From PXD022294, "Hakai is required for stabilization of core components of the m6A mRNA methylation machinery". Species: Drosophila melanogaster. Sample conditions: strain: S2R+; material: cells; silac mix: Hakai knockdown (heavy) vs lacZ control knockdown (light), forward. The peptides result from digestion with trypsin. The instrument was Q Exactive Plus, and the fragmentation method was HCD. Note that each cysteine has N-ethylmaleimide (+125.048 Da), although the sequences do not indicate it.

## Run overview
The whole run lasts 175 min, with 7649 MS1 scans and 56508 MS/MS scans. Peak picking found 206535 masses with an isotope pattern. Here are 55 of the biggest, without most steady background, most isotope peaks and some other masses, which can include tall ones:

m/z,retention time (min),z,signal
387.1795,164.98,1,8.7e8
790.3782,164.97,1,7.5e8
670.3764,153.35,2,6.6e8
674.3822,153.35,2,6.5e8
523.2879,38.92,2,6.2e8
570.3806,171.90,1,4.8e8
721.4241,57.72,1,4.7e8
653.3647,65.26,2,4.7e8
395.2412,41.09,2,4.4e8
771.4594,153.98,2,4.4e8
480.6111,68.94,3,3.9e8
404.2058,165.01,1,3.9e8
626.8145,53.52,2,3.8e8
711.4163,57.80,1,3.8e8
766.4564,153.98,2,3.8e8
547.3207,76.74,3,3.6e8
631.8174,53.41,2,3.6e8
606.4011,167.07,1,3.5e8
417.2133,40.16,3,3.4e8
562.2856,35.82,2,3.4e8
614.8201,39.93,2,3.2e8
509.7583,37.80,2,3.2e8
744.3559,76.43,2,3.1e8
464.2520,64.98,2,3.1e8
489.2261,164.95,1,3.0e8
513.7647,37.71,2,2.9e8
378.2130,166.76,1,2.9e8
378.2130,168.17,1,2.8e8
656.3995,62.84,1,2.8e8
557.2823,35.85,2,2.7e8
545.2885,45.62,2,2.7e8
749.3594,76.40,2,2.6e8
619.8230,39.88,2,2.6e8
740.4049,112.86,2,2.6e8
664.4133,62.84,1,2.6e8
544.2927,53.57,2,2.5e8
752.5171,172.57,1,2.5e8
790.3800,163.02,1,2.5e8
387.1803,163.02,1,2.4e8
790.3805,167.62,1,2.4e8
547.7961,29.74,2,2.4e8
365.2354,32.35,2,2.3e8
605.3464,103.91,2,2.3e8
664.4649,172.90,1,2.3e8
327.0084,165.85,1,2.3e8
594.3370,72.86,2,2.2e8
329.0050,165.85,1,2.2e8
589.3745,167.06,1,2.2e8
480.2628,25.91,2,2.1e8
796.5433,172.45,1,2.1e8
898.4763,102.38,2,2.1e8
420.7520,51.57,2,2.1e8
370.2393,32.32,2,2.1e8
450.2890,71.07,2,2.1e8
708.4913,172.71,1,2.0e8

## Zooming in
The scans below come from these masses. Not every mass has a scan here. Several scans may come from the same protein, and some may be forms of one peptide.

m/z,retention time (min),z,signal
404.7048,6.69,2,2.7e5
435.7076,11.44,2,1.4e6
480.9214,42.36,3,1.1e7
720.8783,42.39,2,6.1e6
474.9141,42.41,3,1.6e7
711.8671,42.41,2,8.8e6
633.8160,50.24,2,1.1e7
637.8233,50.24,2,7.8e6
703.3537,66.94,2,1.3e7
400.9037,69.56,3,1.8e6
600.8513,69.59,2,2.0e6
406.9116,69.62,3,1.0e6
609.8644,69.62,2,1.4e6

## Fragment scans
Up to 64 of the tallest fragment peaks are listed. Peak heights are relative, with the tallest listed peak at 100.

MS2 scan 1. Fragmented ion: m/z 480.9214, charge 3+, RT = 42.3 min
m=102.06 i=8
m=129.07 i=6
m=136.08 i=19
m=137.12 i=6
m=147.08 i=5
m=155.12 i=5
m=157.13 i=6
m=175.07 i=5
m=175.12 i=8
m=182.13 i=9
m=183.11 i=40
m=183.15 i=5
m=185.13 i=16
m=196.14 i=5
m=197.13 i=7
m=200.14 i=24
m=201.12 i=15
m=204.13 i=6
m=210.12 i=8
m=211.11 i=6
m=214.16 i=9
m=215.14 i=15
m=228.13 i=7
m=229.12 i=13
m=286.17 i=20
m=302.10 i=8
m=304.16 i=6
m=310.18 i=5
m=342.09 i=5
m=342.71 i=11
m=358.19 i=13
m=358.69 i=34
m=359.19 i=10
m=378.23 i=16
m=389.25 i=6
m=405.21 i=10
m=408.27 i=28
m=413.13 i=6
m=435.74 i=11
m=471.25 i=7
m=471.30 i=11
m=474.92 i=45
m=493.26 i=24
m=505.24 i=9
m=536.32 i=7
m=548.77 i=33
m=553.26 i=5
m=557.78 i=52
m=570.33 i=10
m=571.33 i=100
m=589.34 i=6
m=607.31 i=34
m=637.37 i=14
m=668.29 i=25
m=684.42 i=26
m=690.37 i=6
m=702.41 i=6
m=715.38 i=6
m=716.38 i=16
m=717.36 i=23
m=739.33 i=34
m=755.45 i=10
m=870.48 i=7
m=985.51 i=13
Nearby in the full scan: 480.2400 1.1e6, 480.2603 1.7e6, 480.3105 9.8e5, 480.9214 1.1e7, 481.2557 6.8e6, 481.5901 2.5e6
Assigned peaks:
- 102.06: imm. E
- 136.08: imm. Y
- 185.13: y1+
- 200.14: a2+
- 201.12: int(VE-CO)
- 210.12: b2-H2O+
- 211.11: b2-NH3+
- 228.13: b2+
- 229.12: int(VE)
- 286.17: y4++
- 302.10: int(DDA)
- 310.18: b3-NH3+
- 342.71: y5++
- 378.23: y6++
- 405.21: y10+++
- 408.27: y3+
- 435.74: y7++
- 474.92: precursor-H2O+++
- 493.26: y8++
- 548.77: y9-H2O++
- 553.26: b5-H2O+
- 557.78: y9++
- 571.33: y4+
- 607.31: y10++
- 668.29: b6-H2O+
- 684.42: y5+
- 739.33: b7-H2O+
- 755.45: y6+
- 870.48: y7+
- 985.51: y8+
Suggested sequence: QVVEDDAIYSK[Label:13C(6)15N(2)]R[Label:13C(6)15N(4)] (prob. 99%)

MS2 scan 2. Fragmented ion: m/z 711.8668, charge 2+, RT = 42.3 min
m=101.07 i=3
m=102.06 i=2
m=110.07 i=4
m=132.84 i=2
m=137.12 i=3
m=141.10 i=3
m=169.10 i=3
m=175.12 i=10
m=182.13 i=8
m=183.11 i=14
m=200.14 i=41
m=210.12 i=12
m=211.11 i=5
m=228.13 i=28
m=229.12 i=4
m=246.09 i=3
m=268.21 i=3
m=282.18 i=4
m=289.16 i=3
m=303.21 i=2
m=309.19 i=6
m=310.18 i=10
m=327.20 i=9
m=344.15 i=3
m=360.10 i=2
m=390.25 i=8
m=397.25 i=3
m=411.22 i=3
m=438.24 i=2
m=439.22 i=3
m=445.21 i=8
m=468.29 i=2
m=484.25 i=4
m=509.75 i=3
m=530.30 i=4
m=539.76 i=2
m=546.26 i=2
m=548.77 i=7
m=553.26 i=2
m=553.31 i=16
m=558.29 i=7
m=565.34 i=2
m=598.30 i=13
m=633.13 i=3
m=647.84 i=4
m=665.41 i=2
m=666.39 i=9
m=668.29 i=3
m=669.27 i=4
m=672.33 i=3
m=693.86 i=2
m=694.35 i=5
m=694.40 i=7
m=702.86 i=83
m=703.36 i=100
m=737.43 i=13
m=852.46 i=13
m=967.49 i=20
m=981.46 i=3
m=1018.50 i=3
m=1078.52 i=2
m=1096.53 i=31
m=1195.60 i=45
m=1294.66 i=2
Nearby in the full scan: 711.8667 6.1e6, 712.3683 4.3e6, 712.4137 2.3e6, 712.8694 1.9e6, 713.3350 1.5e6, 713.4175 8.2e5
Against scan 1, the neutral mass is about 18.02 Da lighter. Shared peaks include scan 1's b2+. Moved by the same mass: that scan's y3+ to 390.25, y4+ to 553.31, y5+ to 666.39, y6+ to 737.43, y7+ to 852.46.
Assigned peaks:
- 101.07: a1+
- 102.06: imm. E
- 175.12: y1+
- 200.14: a2+
- 210.12: b2-H2O+
- 211.11: b2-NH3+
- 228.13: b2+
- 229.12: int(VE)
- 303.21: y2+
- 309.19: b3-H2O+
- 310.18: b3-NH3+
- 327.20: b3+
- 344.15: int(VED)
- 360.10: int(EDD)
- 390.25: y3+
- 438.24: b4-H2O+
- 439.22: b4-NH3+
- 484.25: y8++
- 539.76: y9-H2O++
- 548.77: y9++
- 553.26: b5-H2O+
- 553.31: y4+
- 598.30: y10++
- 647.84: y11++
- 666.39: y5+
- 668.29: b6-H2O+
- 669.27: b6-NH3+
- 702.86: precursor-H2O++
- 703.36: precursor-NH3++
- 737.43: y6+
- 852.46: y7+
- 967.49: y8+
- 1078.52: y9-H2O+
- 1096.53: y9+
- 1195.60: y10+
- 1294.66: y11+
Suggested sequence: QVVEDDAIYSKR (prob. 99%)

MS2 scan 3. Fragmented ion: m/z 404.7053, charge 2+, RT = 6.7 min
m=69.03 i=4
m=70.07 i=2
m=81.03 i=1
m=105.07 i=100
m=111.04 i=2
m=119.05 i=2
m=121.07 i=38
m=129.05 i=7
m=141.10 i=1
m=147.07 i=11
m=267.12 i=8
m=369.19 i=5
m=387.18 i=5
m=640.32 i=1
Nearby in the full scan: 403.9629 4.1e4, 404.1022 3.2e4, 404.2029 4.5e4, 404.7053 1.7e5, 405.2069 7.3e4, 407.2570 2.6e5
Assigned peaks:
- 70.07: imm. P
- 141.10: a2+
- 369.19: y9++
- 640.32: y8+
Suggested sequence: APGGAGDGAK[Label:13C(6)15N(2)] (prob. 60%); other (prob. 40%)

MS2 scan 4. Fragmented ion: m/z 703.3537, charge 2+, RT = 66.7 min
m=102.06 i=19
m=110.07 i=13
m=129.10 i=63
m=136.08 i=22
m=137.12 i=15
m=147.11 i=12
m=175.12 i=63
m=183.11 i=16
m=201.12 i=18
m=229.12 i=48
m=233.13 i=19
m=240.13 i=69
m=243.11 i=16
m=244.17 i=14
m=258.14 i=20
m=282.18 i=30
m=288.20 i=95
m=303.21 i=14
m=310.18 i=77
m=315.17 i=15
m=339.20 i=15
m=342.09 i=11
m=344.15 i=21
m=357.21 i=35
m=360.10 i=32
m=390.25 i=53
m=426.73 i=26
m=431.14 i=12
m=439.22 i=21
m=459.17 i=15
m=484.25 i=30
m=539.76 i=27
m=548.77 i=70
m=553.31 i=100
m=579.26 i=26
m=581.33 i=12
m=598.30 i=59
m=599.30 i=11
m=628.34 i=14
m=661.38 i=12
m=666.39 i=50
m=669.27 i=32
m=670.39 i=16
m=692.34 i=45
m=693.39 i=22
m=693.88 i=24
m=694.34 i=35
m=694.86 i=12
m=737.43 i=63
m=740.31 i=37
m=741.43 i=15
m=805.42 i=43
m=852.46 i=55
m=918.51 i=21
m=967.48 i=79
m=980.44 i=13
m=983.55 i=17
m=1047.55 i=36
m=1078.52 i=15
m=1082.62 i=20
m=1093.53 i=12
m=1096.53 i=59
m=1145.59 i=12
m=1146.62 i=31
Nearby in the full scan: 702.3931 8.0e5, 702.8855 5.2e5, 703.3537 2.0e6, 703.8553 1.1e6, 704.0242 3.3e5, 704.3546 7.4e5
Compared with scan 2, the neutral mass is about 17.03 Da lighter. The peaks in common include scan 2's y5+, y6+, y7+, y8+, y8++, y9+, y9++ and y10++. Shifted by that mass: scan 2's b3+ to 310.18.
Assigned peaks:
- 102.06: imm. E
- 136.08: imm. Y
- 175.12: y1+
- 183.11: a2+
- 201.12: int(VE-CO)
- 229.12: int(VE)
- 282.18: a3+
- 303.21: y2+
- 310.18: b3+
- 342.09: int(EDD-H2O)
- 344.15: int(VED)
- 360.10: int(EDD)
- 390.25: y3+
- 426.73: y7++
- 431.14: int(EDDA)
- 439.22: b4+
- 459.17: int(VEDD)
- 484.25: y8++
- 539.76: y9-H2O++
- 548.77: y9++
- 553.31: y4+
- 598.30: y10++
- 666.39: y5+
- 669.27: b6+
- 694.34: precursor-H2O++
- 737.43: y6+
- 740.31: b7+
- 852.46: y7+
- 967.48: y8+
- 1078.52: y9-H2O+
- 1096.53: y9+
Suggested sequence: [Gln->pyro-Glu]-QVVEDDAIYSKR (prob. 99%)
Looks chimeric with: EKVELILEQM[Oxidation]R, charge 2, m/z 702.38; its peaks: b2+ 258.14, b3+ 357.21, y4+ 579.26, y5+ 692.34, y6+ 805.42, y7+ 918.51, y8+ 1047.55, y9+ 1146.62

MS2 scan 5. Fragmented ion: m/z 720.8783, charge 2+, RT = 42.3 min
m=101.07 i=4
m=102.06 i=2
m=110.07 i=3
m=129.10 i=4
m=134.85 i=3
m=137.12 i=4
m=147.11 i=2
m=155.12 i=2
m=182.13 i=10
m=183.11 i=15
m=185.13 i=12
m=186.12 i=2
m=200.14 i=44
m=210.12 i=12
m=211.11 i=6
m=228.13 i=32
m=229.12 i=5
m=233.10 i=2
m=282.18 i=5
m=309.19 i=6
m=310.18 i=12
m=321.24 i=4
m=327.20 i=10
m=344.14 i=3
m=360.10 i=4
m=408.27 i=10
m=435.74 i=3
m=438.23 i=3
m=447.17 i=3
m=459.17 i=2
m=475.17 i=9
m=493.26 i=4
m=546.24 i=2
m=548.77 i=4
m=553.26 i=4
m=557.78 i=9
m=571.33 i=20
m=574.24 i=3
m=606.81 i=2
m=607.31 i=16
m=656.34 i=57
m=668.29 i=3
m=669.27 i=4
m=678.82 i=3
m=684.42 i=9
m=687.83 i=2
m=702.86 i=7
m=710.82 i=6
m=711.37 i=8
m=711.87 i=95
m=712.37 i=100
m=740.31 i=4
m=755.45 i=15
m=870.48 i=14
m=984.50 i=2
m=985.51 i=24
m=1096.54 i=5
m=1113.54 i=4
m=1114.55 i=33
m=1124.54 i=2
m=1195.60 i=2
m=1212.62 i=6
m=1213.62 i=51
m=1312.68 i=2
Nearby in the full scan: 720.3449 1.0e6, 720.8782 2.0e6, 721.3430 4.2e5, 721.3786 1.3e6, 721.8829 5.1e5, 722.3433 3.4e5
Same neutral mass as scan 1, at another charge and at about the same time. Recurring here: that scan's y5+, y6+, y7+, y7++, y8+, y8++, y9++ and y10++.
Assigned peaks:
- 101.07: a1+
- 102.06: imm. E
- 185.13: y1+
- 200.14: a2+
- 210.12: b2-H2O+
- 211.11: b2-NH3+
- 228.13: b2+
- 229.12: int(VE)
- 309.19: b3-H2O+
- 310.18: b3-NH3+
- 321.24: y2+
- 327.20: b3+
- 344.14: int(VED)
- 360.10: int(EDD)
- 408.27: y3+
- 435.74: y7++
- 438.23: b4-H2O+
- 459.17: int(VEDD)
- 493.26: y8++
- 548.77: y9-H2O++
- 553.26: b5-H2O+
- 557.78: y9++
- 571.33: y4+
- 607.31: y10++
- 668.29: b6-H2O+
- 669.27: b6-NH3+
- 684.42: y5+
- 711.87: precursor-H2O++
- 712.37: precursor-NH3++
- 740.31: b7-NH3+
- 755.45: y6+
- 870.48: y7+
- 985.51: y8+
- 1096.54: y9-H2O+
- 1114.55: y9+
- 1213.62: y10+
- 1312.68: y11+
Suggested sequence: QVVEDDAIYSK[Label:13C(6)15N(2)]R[Label:13C(6)15N(4)] (prob. 99%)

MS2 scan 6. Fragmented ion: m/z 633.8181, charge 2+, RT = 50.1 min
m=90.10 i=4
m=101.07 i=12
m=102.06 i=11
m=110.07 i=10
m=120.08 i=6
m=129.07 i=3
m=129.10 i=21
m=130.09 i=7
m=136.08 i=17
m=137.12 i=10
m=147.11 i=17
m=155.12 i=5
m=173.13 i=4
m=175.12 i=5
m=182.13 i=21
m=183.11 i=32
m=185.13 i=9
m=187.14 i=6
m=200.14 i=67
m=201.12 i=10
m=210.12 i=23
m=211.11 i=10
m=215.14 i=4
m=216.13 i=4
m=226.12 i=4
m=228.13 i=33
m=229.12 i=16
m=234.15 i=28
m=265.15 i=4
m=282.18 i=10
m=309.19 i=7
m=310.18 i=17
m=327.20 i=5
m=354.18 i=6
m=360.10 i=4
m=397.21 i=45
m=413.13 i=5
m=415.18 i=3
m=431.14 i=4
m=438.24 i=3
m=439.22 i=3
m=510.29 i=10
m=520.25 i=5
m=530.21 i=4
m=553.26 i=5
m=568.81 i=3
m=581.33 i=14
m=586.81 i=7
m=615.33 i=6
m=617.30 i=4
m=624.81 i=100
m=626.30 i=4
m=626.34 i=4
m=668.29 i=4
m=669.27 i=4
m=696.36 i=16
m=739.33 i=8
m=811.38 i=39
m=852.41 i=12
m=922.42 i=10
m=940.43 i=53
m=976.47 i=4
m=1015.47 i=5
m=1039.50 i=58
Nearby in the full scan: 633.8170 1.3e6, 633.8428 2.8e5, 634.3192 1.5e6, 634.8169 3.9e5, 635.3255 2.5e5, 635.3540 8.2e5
Compared with scan 2, this peptide measures about 156.10 Da lighter. The peaks in common include scan 2's b2+ and b3+. Moved by the same mass: scan 2's y2+ to 147.11 (y1+ here), y3+ to 234.15 (y2+ here), y4+ to 397.21 (y3+ here), y5+ to 510.29 (y4+ here), y6+ to 581.33 (y5+ here).
Assigned peaks:
- 101.07: a1+
- 102.06: imm. E
- 129.10: y1-H2O+
- 130.09: y1-NH3+
- 136.08: imm. Y
- 147.11: y1+
- 185.13: int(AI)
- 200.14: a2+
- 201.12: int(VE-CO)
- 210.12: b2-H2O+
- 211.11: b2-NH3+
- 216.13: y2-H2O+
- 228.13: b2+
- 229.12: int(VE)
- 234.15: y2+
- 309.19: b3-H2O+
- 310.18: b3-NH3+
- 327.20: b3+
- 360.10: int(EDD)
- 397.21: y3+
- 415.18: int(DDAI)
- 431.14: int(EDDA)
- 438.24: b4-H2O+
- 439.22: b4-NH3+
- 510.29: y4+
- 520.25: y9++
- 553.26: b5-H2O+
- 581.33: y5+
- 624.81: precursor-H2O++
- 668.29: b6-H2O+
- 669.27: b6-NH3+
- 696.36: y6+
- 739.33: b7-H2O+
- 811.38: y7+
- 852.41: b8-H2O+
- 922.42: y8-H2O+
- 940.43: y8+
- 1015.47: b9-H2O+
- 1039.50: y9+
Suggested sequence: QVVEDDAIYSK (prob. 99%)

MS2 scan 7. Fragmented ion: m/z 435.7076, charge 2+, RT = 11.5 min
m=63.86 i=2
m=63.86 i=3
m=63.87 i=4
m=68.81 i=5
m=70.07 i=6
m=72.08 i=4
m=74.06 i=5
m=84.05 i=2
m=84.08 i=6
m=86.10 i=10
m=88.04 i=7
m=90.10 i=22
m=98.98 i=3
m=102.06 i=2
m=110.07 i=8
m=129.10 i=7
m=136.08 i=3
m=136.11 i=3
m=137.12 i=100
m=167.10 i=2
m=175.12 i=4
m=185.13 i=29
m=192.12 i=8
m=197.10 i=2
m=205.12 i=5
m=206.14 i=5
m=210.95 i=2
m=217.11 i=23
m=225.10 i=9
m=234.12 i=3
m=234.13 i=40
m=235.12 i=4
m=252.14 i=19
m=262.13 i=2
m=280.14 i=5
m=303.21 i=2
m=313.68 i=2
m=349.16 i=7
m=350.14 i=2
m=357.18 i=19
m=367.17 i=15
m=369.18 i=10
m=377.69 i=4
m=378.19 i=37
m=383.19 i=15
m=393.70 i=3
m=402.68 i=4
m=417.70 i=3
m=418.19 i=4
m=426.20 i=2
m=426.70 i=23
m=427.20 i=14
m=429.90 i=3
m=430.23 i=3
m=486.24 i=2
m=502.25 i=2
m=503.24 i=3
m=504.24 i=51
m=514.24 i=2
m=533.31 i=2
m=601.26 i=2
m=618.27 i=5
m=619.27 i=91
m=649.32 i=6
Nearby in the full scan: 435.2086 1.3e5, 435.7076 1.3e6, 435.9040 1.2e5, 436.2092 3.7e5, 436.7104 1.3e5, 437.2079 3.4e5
Assigned peaks:
- 88.04: a1+
- 185.13: y1+
- 234.13: b2-H2O+
- 235.12: b2-NH3+
- 252.14: b2+
- 349.16: b3-H2O+
- 350.14: b3-NH3+
- 357.18: y3+
- 367.17: b3+
- 378.19: y6++
- 426.70: precursor-H2O++
- 427.20: precursor-NH3++
- 486.24: a4+
- 504.24: y4+
- 514.24: b4+
- 601.26: y5-H2O+
- 619.27: y5+
Suggested sequence: DK[Label:13C(6)15N(2)]DFGDR[Label:13C(6)15N(4)] (prob. 99%)

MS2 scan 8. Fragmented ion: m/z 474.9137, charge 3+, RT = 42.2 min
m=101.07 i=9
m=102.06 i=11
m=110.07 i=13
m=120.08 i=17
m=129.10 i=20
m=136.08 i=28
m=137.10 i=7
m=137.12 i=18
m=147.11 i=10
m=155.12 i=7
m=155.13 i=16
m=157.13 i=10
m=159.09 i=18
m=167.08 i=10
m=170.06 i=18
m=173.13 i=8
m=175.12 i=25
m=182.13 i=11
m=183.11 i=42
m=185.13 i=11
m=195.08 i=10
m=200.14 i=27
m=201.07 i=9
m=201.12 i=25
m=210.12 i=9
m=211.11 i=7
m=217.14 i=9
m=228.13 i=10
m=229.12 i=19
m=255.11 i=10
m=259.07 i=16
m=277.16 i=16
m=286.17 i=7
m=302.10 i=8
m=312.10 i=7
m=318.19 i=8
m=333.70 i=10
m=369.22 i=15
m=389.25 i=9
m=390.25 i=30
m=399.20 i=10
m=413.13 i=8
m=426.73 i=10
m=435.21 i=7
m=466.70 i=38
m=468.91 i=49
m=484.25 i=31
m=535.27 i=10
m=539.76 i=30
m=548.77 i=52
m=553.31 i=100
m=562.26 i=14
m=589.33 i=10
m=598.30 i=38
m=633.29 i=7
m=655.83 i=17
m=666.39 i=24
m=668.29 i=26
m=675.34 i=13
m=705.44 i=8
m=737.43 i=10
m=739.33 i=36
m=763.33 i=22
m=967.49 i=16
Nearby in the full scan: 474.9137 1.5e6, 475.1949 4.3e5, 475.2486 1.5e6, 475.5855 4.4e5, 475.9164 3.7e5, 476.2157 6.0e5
The same neutral mass as scan 2, at another charge and at about the same time. The peaks in common include scan 2's y3+, y4+, y5+, y6+, y8+, y8++, y9++ and y10++.
Assigned peaks:
- 101.07: a1+
- 102.06: imm. E
- 136.08: imm. Y
- 157.13: int(AI-CO)
- 175.12: y1+
- 185.13: int(AI)
- 200.14: a2+
- 201.12: int(VE-CO)
- 210.12: b2-H2O+
- 211.11: b2-NH3+
- 228.13: b2+
- 229.12: int(VE)
- 277.16: y4++
- 302.10: int(DDA)
- 333.70: y5++
- 369.22: y6++
- 390.25: y3+
- 399.20: y10+++
- 426.73: y7++
- 468.91: precursor-H2O+++
- 484.25: y8++
- 539.76: y9-H2O++
- 548.77: y9++
- 553.31: y4+
- 598.30: y10++
- 666.39: y5+
- 668.29: b6-H2O+
- 737.43: y6+
- 739.33: b7-H2O+
- 967.49: y8+
Suggested sequence: QVVEDDAIYSKR (prob. 99%)

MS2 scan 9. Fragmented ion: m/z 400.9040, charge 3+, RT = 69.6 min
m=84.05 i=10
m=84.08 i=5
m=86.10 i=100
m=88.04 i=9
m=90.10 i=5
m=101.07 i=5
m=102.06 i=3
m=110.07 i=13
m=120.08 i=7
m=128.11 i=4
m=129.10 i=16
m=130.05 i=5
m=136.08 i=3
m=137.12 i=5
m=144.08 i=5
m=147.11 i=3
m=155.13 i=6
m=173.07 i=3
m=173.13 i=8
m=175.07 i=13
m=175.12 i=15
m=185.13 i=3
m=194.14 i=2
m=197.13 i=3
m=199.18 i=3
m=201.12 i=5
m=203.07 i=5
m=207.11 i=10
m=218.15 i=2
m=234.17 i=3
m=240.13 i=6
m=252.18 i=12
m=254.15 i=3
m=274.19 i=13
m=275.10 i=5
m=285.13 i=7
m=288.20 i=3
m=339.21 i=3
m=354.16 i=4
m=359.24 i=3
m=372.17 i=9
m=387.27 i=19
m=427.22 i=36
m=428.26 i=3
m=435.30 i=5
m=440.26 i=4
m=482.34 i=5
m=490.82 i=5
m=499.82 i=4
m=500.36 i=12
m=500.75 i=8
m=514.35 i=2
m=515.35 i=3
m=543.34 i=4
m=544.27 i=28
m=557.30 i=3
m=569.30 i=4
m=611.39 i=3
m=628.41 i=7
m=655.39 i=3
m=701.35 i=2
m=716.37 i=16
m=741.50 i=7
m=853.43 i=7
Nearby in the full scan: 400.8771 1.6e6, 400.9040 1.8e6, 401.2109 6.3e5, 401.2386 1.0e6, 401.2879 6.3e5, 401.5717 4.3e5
Assigned peaks:
- 84.05: imm. E-H2O
- 84.08: imm. K-NH3
- 86.10: imm. L/I
- 88.04: a1+
- 101.07: imm. Q
- 102.06: imm. E
- 175.07: a2+
- 175.12: y1+
- 194.14: y3++
- 203.07: b2+
- 274.19: y2+
- 387.27: y3+
- 435.30: y7++
- 482.34: y4-H2O+
- 490.82: y8-H2O++
- 499.82: y8++
- 500.36: y4+
- 543.34: y9++
- 611.39: y5-NH3+
- 628.41: y5+
- 701.35: b6+
- 741.50: y6+
Suggested sequence: DSEKIQLLVR (prob. 99%)

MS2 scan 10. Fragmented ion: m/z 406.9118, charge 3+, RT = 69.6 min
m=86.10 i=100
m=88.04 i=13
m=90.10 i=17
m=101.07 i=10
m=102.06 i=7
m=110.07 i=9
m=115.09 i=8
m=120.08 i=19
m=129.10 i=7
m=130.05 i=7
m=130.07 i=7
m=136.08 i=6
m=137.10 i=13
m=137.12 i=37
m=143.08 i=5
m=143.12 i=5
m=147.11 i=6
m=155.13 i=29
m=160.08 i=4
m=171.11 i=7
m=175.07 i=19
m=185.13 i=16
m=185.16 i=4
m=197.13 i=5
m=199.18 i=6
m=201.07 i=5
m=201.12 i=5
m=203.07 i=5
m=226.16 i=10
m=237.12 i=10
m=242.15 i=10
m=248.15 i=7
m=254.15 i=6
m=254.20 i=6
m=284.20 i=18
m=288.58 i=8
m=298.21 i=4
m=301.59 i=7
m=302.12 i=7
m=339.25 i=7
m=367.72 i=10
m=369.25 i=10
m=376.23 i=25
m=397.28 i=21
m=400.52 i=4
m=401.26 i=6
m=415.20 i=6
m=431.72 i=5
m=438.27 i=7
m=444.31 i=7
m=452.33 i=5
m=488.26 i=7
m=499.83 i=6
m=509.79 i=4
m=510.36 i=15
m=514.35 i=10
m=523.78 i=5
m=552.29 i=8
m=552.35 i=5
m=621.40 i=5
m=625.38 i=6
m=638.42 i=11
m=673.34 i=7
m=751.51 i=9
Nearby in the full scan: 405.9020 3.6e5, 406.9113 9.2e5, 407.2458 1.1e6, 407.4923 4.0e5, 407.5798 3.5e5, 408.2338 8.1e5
Compared with scan 9, this peptide measures about 18.02 Da heavier. Recurring here: scan 9's b2+. Moved by the same mass, divided by the ion's charge: that scan's y7++ to 444.31, y9++ to 552.35.
Assigned peaks:
- 86.10: imm. L/I
- 88.04: a1+
- 101.07: imm. Q
- 102.06: imm. E
- 175.07: a2+
- 185.13: y1+
- 203.07: b2+
- 284.20: y2+
- 397.28: y3+
- 444.31: y7++
- 499.83: y8-H2O++
- 510.36: y4+
- 552.35: y9++
- 621.40: y5-NH3+
- 638.42: y5+
- 751.51: y6+
Suggested sequence: DSEK[Label:13C(6)15N(2)]IQLLVR[Label:13C(6)15N(4)] (prob. 99%)

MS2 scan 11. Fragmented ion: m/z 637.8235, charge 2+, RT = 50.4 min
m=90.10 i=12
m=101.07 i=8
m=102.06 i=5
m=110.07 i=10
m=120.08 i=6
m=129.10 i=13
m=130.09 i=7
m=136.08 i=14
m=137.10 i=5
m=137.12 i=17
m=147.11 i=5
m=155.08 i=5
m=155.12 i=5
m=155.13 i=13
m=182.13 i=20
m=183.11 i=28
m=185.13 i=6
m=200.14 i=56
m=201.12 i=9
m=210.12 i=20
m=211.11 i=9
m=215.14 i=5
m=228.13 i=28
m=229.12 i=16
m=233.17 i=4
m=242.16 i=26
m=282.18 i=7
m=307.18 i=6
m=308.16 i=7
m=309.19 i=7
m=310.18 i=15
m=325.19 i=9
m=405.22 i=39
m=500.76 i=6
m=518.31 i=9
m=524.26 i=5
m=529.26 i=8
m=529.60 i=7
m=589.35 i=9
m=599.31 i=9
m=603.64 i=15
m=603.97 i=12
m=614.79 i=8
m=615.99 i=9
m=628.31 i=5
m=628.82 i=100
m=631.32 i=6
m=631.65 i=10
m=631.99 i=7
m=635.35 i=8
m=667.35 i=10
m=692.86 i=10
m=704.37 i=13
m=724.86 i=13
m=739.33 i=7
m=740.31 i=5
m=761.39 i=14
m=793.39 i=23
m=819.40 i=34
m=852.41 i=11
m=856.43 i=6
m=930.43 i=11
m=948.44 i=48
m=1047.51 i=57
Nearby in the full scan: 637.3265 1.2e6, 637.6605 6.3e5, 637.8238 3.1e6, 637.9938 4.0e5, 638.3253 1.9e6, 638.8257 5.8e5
Against scan 6, this peptide measures about 8.01 Da heavier. Recurring here: scan 6's b2+. Moved by the same mass: that scan's y1+ to 155.13, y2+ to 242.16, y3+ to 405.22, y4+ to 518.31, y5+ to 589.35.
Assigned peaks:
- 101.07: a1+
- 102.06: imm. E
- 136.08: imm. Y
- 137.12: y1-H2O+
- 155.13: y1+
- 185.13: int(AI)
- 200.14: a2+
- 201.12: int(VE-CO)
- 210.12: b2-H2O+
- 211.11: b2-NH3+
- 228.13: b2+
- 229.12: int(VE)
- 242.16: y2+
- 309.19: b3-H2O+
- 310.18: b3-NH3+
- 405.22: y3+
- 518.31: y4+
- 524.26: y9++
- 589.35: y5+
- 628.82: precursor-H2O++
- 704.37: y6+
- 739.33: b7-H2O+
- 740.31: b7-NH3+
- 819.40: y7+
- 852.41: b8-H2O+
- 930.43: y8-H2O+
- 948.44: y8+
- 1047.51: y9+
Suggested sequence: QVVEDDAIYSK[Label:13C(6)15N(2)] (prob. 99%)

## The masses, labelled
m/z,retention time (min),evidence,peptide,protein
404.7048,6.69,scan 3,APGGAGDGAK[Label:13C(6)15N(2)] (uncertain),"Nup50, if the peptide is right"
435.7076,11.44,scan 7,DK[Label:13C(6)15N(2)]DFGDR[Label:13C(6)15N(4)],Nup50
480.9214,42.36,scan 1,QVVEDDAIYSK[Label:13C(6)15N(2)]R[Label:13C(6)15N(4)],Nup50
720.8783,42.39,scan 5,QVVEDDAIYSK[Label:13C(6)15N(2)]R[Label:13C(6)15N(4)],Nup50
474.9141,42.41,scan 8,QVVEDDAIYSKR,Nup50
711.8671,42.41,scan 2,QVVEDDAIYSKR,Nup50
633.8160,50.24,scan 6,QVVEDDAIYSK,Nup50
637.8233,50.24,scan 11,QVVEDDAIYSK[Label:13C(6)15N(2)],Nup50
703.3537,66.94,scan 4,[Gln->pyro-Glu]-QVVEDDAIYSKR,Nup50
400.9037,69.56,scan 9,DSEKIQLLVR,Nup50
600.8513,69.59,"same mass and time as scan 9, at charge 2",DSEKIQLLVR,Nup50
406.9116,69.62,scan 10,DSEK[Label:13C(6)15N(2)]IQLLVR[Label:13C(6)15N(4)],Nup50
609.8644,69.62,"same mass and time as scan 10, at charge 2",DSEK[Label:13C(6)15N(2)]IQLLVR[Label:13C(6)15N(4)],Nup50

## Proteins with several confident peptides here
- Scans 1, 2, 4, 5, 6, 7, 8, 9, 10 and 11: 4 peptides of Nuclear pore complex protein Nup50 (Nup50, Q7K0D8). These scans cover residues 452-463, 471-477 and 489-498 of its 564 residues. Scan 3 may belong here too.